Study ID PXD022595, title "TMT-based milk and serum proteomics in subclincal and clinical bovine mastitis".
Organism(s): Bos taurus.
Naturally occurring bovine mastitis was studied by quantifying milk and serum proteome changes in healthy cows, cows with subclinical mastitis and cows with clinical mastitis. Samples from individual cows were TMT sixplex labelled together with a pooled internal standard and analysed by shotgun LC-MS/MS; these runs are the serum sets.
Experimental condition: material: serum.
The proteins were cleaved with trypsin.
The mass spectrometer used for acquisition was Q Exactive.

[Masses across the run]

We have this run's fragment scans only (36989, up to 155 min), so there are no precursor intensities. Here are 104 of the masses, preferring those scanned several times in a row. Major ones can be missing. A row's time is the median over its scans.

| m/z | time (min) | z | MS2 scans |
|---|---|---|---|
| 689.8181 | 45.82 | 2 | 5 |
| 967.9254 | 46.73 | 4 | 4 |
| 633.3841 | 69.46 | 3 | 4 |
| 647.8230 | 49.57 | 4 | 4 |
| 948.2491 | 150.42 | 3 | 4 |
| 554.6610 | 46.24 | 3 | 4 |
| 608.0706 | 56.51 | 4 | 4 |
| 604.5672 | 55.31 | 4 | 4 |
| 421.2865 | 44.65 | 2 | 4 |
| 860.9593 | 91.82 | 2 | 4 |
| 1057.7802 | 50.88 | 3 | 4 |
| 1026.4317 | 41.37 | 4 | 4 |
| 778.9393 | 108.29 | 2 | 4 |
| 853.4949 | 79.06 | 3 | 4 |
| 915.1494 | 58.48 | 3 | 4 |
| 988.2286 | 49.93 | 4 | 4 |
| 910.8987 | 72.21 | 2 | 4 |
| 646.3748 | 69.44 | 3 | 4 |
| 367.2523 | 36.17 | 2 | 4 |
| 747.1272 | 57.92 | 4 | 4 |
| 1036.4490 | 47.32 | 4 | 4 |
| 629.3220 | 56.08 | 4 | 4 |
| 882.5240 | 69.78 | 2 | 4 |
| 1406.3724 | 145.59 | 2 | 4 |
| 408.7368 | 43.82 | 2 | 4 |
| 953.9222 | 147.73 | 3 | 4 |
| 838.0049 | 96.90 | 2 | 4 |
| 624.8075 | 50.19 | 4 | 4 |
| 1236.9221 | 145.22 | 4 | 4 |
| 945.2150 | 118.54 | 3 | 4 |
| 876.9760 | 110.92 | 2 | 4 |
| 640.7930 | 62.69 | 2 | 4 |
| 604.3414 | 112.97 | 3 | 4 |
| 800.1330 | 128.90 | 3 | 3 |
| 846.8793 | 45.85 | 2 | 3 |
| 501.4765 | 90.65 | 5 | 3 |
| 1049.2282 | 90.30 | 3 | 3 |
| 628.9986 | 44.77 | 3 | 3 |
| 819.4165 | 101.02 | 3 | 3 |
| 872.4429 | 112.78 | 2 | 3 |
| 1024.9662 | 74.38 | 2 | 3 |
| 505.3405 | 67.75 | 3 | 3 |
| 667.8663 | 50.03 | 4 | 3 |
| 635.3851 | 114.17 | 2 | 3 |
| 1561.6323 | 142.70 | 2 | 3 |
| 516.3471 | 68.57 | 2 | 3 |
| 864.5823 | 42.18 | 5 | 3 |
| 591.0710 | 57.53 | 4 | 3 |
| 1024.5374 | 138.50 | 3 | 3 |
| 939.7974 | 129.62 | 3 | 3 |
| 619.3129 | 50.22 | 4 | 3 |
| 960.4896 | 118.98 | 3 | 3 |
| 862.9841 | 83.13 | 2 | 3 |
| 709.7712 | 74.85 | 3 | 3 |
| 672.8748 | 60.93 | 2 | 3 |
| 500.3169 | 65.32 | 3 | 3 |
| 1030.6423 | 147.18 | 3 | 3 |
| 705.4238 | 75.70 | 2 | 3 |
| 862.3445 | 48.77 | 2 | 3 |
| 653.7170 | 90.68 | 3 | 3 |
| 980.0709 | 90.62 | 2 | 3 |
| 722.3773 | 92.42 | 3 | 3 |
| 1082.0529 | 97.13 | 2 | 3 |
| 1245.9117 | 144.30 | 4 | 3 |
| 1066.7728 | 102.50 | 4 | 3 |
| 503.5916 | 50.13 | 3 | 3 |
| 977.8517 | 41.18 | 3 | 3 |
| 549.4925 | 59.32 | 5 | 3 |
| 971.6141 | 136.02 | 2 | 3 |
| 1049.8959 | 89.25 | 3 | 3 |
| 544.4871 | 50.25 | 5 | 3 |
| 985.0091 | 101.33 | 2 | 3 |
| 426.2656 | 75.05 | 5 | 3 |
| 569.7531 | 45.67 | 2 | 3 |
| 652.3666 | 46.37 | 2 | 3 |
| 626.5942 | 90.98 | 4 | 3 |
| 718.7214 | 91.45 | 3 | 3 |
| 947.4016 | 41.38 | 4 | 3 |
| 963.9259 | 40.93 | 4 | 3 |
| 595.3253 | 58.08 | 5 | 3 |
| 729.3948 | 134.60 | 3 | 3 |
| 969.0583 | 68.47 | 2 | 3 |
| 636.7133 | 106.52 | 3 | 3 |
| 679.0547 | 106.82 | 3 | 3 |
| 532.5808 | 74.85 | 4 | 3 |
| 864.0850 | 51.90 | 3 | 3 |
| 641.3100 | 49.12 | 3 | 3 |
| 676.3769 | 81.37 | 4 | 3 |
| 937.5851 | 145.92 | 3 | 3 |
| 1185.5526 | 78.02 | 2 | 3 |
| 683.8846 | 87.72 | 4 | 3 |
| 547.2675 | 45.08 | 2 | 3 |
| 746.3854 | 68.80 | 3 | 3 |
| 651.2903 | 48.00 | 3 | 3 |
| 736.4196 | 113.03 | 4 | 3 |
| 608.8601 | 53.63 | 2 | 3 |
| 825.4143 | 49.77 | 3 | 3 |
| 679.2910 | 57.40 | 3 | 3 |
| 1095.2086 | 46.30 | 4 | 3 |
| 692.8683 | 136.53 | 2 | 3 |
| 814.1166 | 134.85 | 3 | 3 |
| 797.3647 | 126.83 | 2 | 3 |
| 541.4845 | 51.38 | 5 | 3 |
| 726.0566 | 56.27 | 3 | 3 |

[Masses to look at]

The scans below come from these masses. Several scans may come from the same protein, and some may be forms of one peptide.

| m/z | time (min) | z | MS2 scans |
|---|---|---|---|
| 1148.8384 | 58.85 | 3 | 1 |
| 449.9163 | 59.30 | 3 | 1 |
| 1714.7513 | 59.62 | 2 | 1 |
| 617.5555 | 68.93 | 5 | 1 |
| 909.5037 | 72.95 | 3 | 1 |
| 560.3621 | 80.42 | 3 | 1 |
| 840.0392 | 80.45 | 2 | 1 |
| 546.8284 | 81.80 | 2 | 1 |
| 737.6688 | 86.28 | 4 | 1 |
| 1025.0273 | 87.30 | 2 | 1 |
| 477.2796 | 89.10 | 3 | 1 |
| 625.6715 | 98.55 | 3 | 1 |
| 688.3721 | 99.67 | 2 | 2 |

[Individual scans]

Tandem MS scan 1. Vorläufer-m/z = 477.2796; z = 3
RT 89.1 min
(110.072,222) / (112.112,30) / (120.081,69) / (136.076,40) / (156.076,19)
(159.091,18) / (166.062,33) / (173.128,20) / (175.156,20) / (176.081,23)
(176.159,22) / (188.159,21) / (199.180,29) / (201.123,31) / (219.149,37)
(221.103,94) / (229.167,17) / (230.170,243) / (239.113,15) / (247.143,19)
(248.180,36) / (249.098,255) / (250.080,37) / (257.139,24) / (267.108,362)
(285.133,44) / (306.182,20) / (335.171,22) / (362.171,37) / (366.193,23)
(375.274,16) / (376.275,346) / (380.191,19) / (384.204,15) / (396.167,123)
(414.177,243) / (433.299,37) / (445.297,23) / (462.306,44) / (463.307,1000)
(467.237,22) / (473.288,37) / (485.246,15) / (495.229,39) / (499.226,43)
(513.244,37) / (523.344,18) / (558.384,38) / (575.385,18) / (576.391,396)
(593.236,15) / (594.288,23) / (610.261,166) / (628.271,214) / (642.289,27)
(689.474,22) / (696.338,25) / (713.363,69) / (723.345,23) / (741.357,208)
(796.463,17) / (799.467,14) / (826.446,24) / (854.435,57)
Peak labels: y1 +K(+229.16) (376.275), y2 +S (463.307), y3 +L (576.391), y4 +L (689.474), b2 +EH (267.108), b3 +F (414.177), b4 +V (513.244), b5 +D (628.271), b6 +L (741.357), b7 +L (854.435), y2-H2O (445.297), y3-H2O (558.384), b2-H2O (249.098), b3-H2O (396.167), b5-H2O (610.261), b6-H2O (723.345), a2 (239.113), a6 (713.363), a7 (826.446), int. LS-CO (173.128), int. LS (201.123), int. FV-CO (219.149), int. FV (247.143), int. HF-CO (257.139), int. HF (285.133), int. FVD (362.171), int. HFV (384.204), int. HFVD (499.226), immonium H (110.072), immonium F (120.081), whole tag (230.170)
Proposed sequence: EHFVDLLLSK(+229.16) [secure]
From: Alpha-1-acid glycoprotein (ORM1, Q3SZR3)

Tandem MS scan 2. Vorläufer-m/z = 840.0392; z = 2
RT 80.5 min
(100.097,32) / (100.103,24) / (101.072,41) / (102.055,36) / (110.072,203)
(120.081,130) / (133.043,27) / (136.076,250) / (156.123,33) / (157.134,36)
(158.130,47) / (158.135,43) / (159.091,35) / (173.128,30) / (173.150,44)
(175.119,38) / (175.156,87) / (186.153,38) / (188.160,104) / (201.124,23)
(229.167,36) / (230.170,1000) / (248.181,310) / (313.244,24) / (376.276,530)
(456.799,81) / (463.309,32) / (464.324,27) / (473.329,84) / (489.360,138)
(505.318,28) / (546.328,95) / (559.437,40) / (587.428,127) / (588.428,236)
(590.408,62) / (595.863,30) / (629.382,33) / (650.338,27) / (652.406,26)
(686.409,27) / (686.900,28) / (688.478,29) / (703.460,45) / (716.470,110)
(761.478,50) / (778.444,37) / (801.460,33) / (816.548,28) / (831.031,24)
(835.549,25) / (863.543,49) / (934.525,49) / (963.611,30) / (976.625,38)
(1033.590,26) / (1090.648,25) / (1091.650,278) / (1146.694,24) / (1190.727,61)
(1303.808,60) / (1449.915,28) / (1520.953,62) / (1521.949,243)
Peak labels: y1 +K(+229.16) (376.276), y2 +I (489.360), y3 +V (588.428), y4 +D (703.460), y5 +L (816.548), y6 +F (963.611), b1 +(+229.16)-K(+229.16) (587.428), b2 +E (716.470), b3 +F (863.543), b4 +L (976.625), b5 +D (1091.650), b5++ (546.328), b6 +V (1190.727), b6++ (595.863), b7 +I (1303.808), b7++ (652.406), a1 (559.437), a2 (688.478), a3 (835.549), precursor-H2O++ (831.031), immonium E (102.055), immonium F (120.081), whole tag (230.170)
Proposed sequence: (+229.16)-K(+229.16)EFLDVIK(+229.16) [secure]
From: Alpha-1-acid glycoprotein (ORM1, Q3SZR3)

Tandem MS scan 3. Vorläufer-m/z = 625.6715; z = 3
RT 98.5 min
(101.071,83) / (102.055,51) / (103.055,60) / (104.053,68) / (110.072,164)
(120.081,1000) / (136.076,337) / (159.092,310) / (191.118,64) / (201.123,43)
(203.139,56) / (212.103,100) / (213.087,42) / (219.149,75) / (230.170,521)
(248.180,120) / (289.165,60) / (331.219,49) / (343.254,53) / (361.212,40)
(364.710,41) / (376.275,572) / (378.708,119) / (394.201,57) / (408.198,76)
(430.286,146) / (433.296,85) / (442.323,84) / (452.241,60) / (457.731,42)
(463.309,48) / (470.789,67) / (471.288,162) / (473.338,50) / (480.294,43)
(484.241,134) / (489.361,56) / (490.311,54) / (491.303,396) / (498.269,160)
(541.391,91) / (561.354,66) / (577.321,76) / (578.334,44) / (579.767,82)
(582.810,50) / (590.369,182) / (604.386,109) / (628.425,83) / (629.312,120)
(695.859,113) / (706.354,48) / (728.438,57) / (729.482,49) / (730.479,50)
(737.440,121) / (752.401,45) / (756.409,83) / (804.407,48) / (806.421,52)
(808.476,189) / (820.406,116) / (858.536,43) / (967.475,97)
Peak labels: y1 +K(+229.16) (376.275), y2 +D (491.303), y3 +L (604.386), b1 +(+229.16)-M (361.212), b2 +H (498.269), b3 +M (629.312), b4++ +W (408.198), b5++ +V (457.731), b7++ +ED (579.767), immonium E (102.055), immonium M (104.053), immonium H (110.072), immonium W (159.092), whole tag (230.170)
Proposed sequence: (+229.16)-MHMWVEDILDK(+229.16) [probable]
From: Prenylcysteine oxidase 1 (PCYOX1, F1N2K1)
Apparently also in the isolation window: (+229.16)-TVM(+15.99)ENFVAFVDK(+229.16) (3+), giving b2 (430.286), b3 (577.321), y3 (590.369), y4 (737.440), y5 (808.476), b5 (820.406), b6 (967.475)

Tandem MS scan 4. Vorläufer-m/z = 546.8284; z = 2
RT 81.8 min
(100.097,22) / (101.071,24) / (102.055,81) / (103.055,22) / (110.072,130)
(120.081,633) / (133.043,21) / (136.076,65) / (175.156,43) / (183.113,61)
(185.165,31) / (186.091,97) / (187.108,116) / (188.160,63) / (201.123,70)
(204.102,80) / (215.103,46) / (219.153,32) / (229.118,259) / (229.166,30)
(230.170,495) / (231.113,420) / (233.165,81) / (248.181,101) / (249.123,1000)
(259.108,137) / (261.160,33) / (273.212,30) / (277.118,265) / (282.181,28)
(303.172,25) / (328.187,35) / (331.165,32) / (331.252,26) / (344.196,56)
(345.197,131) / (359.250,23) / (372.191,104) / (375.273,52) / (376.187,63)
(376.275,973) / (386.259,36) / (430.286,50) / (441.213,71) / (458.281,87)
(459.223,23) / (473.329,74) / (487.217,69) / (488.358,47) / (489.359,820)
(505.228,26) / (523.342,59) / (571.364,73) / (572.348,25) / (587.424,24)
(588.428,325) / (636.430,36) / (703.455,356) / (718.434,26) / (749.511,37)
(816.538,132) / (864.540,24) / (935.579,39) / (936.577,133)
Against scan 2, the neutral mass is about 586.42 Da lighter. The peaks in common include scan 2's y1, y2, y3, y4 and y5. Shifted by that mass: that scan's b3 to 277.118 (b2 here), b5 to 505.228 (b4 here).
Peak labels: y1 +K(+229.16) (376.275), y2 +I (489.359), y3 +V (588.428), y4 +D (703.455), y5 +L (816.538), b2 +EF (277.118), b4 +LD (505.228), y1-NH3 (359.250), b2-H2O (259.108), b3-H2O (372.191), b4-H2O (487.217), a1 (102.055), a2 (249.123), int. DV-CO (187.108), int. LD-CO (201.123), int. DV (215.103), int. LD (229.118), int. FL-CO (233.165), int. FL (261.160), int. LDV (328.187), int. FLD (376.187), immonium F (120.081), whole tag (230.170)
Proposed sequence: EFLDVIK(+229.16) [secure]
From: Alpha-1-acid glycoprotein (ORM1, Q3SZR3)

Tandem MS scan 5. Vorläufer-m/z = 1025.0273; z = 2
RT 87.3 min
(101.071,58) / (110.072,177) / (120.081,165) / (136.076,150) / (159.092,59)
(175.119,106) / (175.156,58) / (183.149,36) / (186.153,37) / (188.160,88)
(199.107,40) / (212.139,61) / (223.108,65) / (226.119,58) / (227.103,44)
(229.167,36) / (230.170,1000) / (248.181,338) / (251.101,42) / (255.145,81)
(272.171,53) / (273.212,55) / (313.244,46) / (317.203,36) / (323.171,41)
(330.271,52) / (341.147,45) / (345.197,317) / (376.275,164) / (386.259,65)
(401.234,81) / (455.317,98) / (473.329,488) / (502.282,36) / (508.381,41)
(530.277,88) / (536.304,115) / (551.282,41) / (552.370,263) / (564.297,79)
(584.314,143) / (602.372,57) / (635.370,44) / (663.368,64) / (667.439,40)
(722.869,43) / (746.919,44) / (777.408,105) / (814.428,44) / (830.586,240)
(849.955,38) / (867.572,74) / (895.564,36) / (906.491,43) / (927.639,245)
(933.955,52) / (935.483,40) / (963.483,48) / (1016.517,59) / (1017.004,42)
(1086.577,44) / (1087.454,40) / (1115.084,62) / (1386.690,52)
Peak labels: y1 +R (175.119), y2 +P (272.171), y6 (584.314), y10 (1086.577), y12 +NW (1386.690), b2 +(+229.16)-GN (401.234), b3 +Y (564.297), b4 +V (663.368), b5 +N (777.408), b6 +W (963.483), y2-NH3 (255.145), a3 (536.304), a4 (635.370), precursor-NH3++ (1016.517), immonium Q (101.071), immonium F (120.081), immonium Y (136.076), immonium W (159.092), whole tag (230.170)
Proposed sequence: (+229.16)-GNYVNWFQQVPGSAPR [favoured]

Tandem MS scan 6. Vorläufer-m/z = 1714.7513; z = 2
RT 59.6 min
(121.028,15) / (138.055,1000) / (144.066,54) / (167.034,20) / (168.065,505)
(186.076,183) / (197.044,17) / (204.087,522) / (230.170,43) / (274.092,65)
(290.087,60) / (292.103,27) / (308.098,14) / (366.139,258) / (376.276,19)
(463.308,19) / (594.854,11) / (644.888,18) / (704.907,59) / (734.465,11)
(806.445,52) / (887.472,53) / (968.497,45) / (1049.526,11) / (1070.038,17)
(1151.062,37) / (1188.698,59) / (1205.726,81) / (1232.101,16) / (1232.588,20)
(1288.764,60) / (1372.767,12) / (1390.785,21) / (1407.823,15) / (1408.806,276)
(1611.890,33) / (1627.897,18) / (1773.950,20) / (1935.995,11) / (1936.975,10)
Peak labels: y1 +K(+229.16) (376.276), y2 +S (463.308), y5 +GTL (734.465), ox HexNAc fragment (138.055), ox HexNAc fragment (144.066), ox HexNAc-2H2O (168.065), ox HexNAc-H2O (186.076), ox HexNAc (204.087), ox NeuAc-H2O (274.092), ox NeuGc-H2O (290.087), ox NeuAc (292.103), ox NeuGc (308.098), ox HexHexNAc (366.139), Y1++ (704.907), Y2++ (806.445), Y3++ (887.472), Y4++ (968.497), Y5++ (1049.526), Y0 (1205.726), Y1 (1408.806), Y2 (1611.890), Y3 (1773.950), Y4 (1935.995), whole tag (230.170)
Proposed sequence: (+229.16)-QN(+2220.77)GTLSK(+229.16) picked at isotope +2 [probable]
From: Alpha-1-acid glycoprotein (ORM1, Q3SZR3)

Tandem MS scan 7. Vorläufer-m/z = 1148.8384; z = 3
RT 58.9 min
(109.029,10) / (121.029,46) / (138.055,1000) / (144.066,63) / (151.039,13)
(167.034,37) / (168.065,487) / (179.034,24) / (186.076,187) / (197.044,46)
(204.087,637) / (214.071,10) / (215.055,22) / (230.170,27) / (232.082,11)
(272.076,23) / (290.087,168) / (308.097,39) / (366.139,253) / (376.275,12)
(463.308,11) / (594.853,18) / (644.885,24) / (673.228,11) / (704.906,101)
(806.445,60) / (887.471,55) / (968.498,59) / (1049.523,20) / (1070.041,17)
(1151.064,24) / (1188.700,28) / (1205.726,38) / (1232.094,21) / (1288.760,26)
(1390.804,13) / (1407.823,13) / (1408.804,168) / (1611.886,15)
Peak labels: y1 +K(+229.16) (376.275), y2 +S (463.308), ox HexNAc fragment (138.055), ox HexNAc fragment (144.066), ox HexNAc-2H2O (168.065), ox HexNAc-H2O (186.076), ox HexNAc (204.087), ox NeuGc-H2O (290.087), ox NeuGc (308.097), ox HexHexNAc (366.139), Y1++ (704.906), Y2++ (806.445), Y3++ (887.471), Y4++ (968.498), Y5++ (1049.523), Y0 (1205.726), Y1 (1408.804), Y2 (1611.886), whole tag (230.170)
Proposed sequence: (+229.16)-QN(+2236.76)GTLSK(+229.16) picked at isotope +2 [probable]
From: Alpha-1-acid glycoprotein (ORM1, Q3SZR3)

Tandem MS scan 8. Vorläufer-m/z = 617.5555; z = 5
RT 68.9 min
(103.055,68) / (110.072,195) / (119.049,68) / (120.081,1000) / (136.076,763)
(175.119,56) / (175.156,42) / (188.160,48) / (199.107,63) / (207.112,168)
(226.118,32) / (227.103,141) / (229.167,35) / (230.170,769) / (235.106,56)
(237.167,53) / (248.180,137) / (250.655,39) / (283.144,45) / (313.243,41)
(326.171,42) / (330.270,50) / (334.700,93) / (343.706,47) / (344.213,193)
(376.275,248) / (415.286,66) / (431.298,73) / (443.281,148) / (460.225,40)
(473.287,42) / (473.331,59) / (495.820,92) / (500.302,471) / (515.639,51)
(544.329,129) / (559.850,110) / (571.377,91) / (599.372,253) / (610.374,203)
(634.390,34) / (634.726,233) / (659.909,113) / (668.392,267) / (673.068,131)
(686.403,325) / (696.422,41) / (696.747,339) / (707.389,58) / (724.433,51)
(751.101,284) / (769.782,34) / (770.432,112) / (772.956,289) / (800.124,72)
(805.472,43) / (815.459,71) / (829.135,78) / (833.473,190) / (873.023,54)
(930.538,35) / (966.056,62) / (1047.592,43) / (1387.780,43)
Peak labels: y1 +K(+229.16) (376.275), y3++ +QK(+229.16) (431.298), y4++ +E (495.820), y5++ +Q (559.850), y6++ +T (610.374), y7++ +V (659.909), y8++ +E (724.433), y9++ +P (772.956), y9+++ (515.639), y10+++ +K(+229.16) (634.726), y11+++ +D (673.068), y12+++ +A (696.747), y13+++ +Y (751.101), y14+++ +F (800.124), y15+++ +S (829.135), b1 +(+229.16)-N (344.213), b2 +V (443.281), b3 +G (500.302), b4 +V (599.372), b5 +S (686.403), b6 +F (833.473), b10++ (770.432), b5-H2O (668.392), b6-H2O (815.459), a2 (415.286), a4 (571.377), a6 (805.472), int. PE-CO (199.107), int. SF-CO (207.112), int. PE (227.103), int. SF (235.106), int. PEV (326.171), int. ADK(+229.16) (544.329), int. YADK(+229.16) (707.389), immonium F (120.081), immonium Y (136.076), whole tag (230.170)
Proposed sequence: (+229.16)-NVGVSFYADK(+229.16)PEVTQEQK(+229.16)K(+229.16) [secure]
From: Alpha-1-acid glycoprotein (ORM1, Q3SZR3)

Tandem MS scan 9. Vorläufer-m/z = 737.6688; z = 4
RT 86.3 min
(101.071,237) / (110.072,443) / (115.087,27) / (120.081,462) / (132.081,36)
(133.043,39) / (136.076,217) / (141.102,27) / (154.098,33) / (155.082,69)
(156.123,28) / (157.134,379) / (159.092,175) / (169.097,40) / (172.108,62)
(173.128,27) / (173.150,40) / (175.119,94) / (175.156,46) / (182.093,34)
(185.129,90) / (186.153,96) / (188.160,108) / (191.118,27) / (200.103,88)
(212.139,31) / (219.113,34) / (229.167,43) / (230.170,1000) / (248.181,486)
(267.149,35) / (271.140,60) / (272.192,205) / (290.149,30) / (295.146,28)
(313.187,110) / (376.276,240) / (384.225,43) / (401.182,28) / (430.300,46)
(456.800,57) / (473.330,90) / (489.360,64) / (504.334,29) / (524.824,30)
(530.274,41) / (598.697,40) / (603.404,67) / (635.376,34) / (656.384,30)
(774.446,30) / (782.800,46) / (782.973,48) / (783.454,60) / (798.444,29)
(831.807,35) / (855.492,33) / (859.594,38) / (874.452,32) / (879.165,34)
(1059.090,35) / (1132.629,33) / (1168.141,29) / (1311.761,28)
Peak labels: y1 +R (175.119), y5 (859.594), y5++ (430.300), y9 (1311.761), y9++ (656.384), y15++ (1059.090), y16++ +F (1132.629), y17++ +A (1168.141), y11-NH3++ (774.446), int. QAA (271.140), int. AAF (290.149), int. IQA (313.187), int. IQAA (384.225), immonium Q (101.071), immonium H (110.072), immonium F (120.081), immonium Y (136.076), whole tag (230.170)
Proposed sequence: (+229.16)-AIQAAFFYLEPRHAEDK(+229.16)LITR [probable]
From: Alpha-1-acid glycoprotein (ORM1, Q3SZR3)

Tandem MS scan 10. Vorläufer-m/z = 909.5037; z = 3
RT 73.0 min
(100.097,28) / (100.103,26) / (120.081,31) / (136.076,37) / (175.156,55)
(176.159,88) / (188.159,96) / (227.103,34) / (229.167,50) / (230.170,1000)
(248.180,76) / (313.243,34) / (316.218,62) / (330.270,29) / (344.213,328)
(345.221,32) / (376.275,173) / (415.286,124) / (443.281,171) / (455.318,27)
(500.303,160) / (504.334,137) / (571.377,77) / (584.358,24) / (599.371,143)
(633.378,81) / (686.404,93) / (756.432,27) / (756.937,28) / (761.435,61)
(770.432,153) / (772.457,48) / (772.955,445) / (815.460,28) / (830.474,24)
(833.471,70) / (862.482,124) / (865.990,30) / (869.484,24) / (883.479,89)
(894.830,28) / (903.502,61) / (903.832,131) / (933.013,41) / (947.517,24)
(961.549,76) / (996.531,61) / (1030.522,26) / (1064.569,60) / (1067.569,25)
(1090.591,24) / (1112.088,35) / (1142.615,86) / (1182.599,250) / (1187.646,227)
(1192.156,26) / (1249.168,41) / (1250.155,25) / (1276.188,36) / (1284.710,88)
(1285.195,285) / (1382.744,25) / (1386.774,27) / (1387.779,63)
Relative to scan 8, the neutral mass is about 357.25 Da lighter. Recurring here: scan 8's b1, b2, b3, b4, b5, b6, b10++ and y1.
Peak labels: y1 +K(+229.16) (376.275), y2 +Q (504.334), y3 +E (633.378), y4 +Q (761.435), y5 +T (862.482), y6 +V (961.549), y7 +E (1090.591), y8 +P (1187.646), y9++ +K(+229.16) (772.955), y10++ +D (830.474), y11++ +A (865.990), y12++ +Y (947.517), y14++ +SF (1064.569), y16++ +GV (1142.615), y17++ +V (1192.156), b1 +(+229.16)-N (344.213), b2 +V (443.281), b3 +G (500.303), b4 +V (599.371), b5 +S (686.404), b6 +F (833.471), b7 +Y (996.531), b8 +A (1067.569), b9 +D (1182.599), b10++ +K(+229.16) (770.432), b12++ +PE (883.479), b13++ +V (933.013), b16++ +TQE (1112.088), b6-H2O (815.460), a1 (316.218), a2 (415.286), a4 (571.377), precursor-H2O+++ (903.502), precursor-NH3+++ (903.832), int. PE (227.103), int. K(+229.16)P (455.318), int. K(+229.16)PE (584.358), immonium F (120.081), immonium Y (136.076), whole tag (230.170)
Proposed sequence: (+229.16)-NVGVSFYADK(+229.16)PEVTQEQK(+229.16) [secure]
From: Alpha-1-acid glycoprotein (ORM1, Q3SZR3)

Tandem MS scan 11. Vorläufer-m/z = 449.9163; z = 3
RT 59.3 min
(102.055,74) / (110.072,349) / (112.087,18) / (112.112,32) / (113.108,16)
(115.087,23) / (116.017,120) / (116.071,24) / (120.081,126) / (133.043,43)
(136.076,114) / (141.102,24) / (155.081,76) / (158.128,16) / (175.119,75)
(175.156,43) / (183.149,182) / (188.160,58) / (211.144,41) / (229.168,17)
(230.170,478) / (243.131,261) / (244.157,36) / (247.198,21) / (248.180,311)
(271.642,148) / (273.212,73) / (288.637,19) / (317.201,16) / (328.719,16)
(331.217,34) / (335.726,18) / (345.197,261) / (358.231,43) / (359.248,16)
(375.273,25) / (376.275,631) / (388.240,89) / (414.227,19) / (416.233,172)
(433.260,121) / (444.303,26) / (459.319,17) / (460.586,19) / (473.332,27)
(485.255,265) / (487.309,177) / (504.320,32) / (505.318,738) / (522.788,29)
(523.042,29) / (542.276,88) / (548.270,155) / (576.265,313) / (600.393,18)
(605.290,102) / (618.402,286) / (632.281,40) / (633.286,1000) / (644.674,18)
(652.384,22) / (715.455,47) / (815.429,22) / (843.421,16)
Peak labels: y1 +K(+229.16) (376.275), y2 +E (505.318), y3 +L (618.402), y4 +P (715.455), y4++ (358.231), b1 +(+229.16)-D (345.197), b2 +A (416.233), b3 +C(+57.02) (576.265), b4 +G (633.286), b6 +PL (843.421), y1-NH3 (359.248), y2-H2O (487.309), y2-H2O++ (244.157), y3-H2O (600.393), a1 (317.201), a2 (388.240), a3 (548.270), a4 (605.290), a6 (815.429), int. GP (155.081), int. PL-CO (183.149), int. PL (211.144), int. LE (243.131), immonium E (102.055), immonium C(cam) (133.043), whole tag (230.170)
Proposed sequence: (+229.16)-DAC(+57.02)GPLEK(+229.16) [secure]
From: Alpha-1-acid glycoprotein (ORM1, Q3SZR3)

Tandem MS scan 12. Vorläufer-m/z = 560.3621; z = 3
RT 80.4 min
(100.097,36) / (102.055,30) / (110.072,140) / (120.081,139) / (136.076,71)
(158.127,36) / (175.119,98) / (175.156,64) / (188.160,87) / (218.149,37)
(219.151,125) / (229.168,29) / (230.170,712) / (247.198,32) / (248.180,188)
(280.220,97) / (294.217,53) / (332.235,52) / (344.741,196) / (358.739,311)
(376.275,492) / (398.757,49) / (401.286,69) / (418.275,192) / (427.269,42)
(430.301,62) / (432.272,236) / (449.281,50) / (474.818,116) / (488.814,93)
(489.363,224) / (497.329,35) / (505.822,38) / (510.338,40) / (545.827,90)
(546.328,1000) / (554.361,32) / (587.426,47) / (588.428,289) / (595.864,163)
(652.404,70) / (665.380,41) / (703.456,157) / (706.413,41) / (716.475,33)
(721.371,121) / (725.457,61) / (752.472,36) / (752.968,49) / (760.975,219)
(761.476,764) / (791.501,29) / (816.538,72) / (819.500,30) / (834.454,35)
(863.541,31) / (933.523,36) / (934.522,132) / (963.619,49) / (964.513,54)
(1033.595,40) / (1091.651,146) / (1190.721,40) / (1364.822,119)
Same neutral mass as scan 2, in a different charge state and at about the same time. The peaks in common include that scan's b6, b6++, b7++, y1, y2, y3, y4 and y5.
Peak labels: y1 +K(+229.16) (376.275), y2 +I (489.363), y3 +V (588.428), y4 +D (703.456), y5 +L (816.538), b1 +(+229.16)-K(+229.16) (587.426), b1++ (294.217), b2 +E (716.475), b2++ (358.739), b3 +F (863.541), b3++ (432.272), b4++ +L (488.814), b5 +D (1091.651), b5++ (546.328), b6 +V (1190.721), b6++ (595.864), b7++ +I (652.404), precursor-H2O+++ (554.361), immonium E (102.055), immonium F (120.081), whole tag (230.170)
Proposed sequence: (+229.16)-K(+229.16)EFLDVIK(+229.16) [secure]
From: Alpha-1-acid glycoprotein (ORM1, Q3SZR3)

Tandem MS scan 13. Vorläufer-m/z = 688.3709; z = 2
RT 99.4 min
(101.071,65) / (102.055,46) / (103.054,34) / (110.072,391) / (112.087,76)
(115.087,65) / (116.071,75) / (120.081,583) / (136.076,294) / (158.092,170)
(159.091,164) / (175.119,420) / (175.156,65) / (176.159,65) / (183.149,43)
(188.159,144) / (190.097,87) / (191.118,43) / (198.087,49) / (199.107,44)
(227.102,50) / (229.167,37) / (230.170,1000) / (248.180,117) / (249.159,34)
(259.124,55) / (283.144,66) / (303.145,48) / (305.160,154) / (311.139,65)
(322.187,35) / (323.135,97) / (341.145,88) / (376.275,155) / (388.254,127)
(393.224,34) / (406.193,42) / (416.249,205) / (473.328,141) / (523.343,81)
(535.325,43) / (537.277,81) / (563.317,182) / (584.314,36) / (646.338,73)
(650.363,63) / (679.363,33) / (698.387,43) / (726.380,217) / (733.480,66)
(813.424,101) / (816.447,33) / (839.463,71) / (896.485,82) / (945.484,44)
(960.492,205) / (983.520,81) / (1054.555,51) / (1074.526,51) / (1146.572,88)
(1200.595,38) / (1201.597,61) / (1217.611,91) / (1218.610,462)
Peak labels: y1 +R (175.119), y2 +F (322.187), y3 +A (393.224), y5 +GS (537.277), y6 +I (650.363), y7 +Y (813.424), y8 +F (960.492), b1 +(+229.16)-W (416.249), b2 +F (563.317), b3 +Y (726.380), b4 +I (839.463), b5 +G (896.485), b6 +S (983.520), b7 +A (1054.555), y1-NH3 (158.092), y2-NH3 (305.160), a1 (388.254), a2 (535.325), a3 (698.387), precursor-H2O++ (679.363), int. FY-CO (283.144), int. FY (311.139), immonium R-NH3 (112.087), immonium F (120.081), immonium Y (136.076), immonium W (159.091), whole tag (230.170)
Proposed sequence: (+229.16)-WFYIGSAFR [secure]
From: Alpha-1-acid glycoprotein (ORM1, Q3SZR3)

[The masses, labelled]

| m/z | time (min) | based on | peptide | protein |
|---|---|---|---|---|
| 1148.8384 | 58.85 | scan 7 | (+229.16)-QN(+2236.76)GTLSK(+229.16) picked at isotope +2 | ORM1 |
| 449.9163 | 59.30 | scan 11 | (+229.16)-DAC(+57.02)GPLEK(+229.16) | ORM1 |
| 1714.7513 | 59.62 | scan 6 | (+229.16)-QN(+2220.77)GTLSK(+229.16) picked at isotope +2 | ORM1 |
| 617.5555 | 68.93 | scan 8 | (+229.16)-NVGVSFYADK(+229.16)PEVTQEQK(+229.16)K(+229.16) | ORM1 |
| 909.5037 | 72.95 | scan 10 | (+229.16)-NVGVSFYADK(+229.16)PEVTQEQK(+229.16) | ORM1 |
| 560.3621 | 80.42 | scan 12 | (+229.16)-K(+229.16)EFLDVIK(+229.16) | ORM1 |
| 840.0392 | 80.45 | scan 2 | (+229.16)-K(+229.16)EFLDVIK(+229.16) | ORM1 |
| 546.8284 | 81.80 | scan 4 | EFLDVIK(+229.16) | ORM1 |
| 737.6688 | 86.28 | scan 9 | (+229.16)-AIQAAFFYLEPRHAEDK(+229.16)LITR | ORM1 |
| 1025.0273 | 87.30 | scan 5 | (+229.16)-GNYVNWFQQVPGSAPR (uncertain) | - |
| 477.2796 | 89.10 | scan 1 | EHFVDLLLSK(+229.16) | ORM1 |
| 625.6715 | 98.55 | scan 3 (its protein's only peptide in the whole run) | (+229.16)-MHMWVEDILDK(+229.16) | PCYOX1 (rests on one peptide) |
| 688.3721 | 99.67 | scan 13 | (+229.16)-WFYIGSAFR | ORM1 |

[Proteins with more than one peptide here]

- Scans 1, 2, 4, 6, 7, 8, 9, 10, 11, 12 and 13: 9 peptides of Alpha-1-acid glycoprotein (ORM1, Q3SZR3). These scans cover residues 44-52, 62-82, 103-109, 115-124, 140-165 and 182-189 of its 202 residues.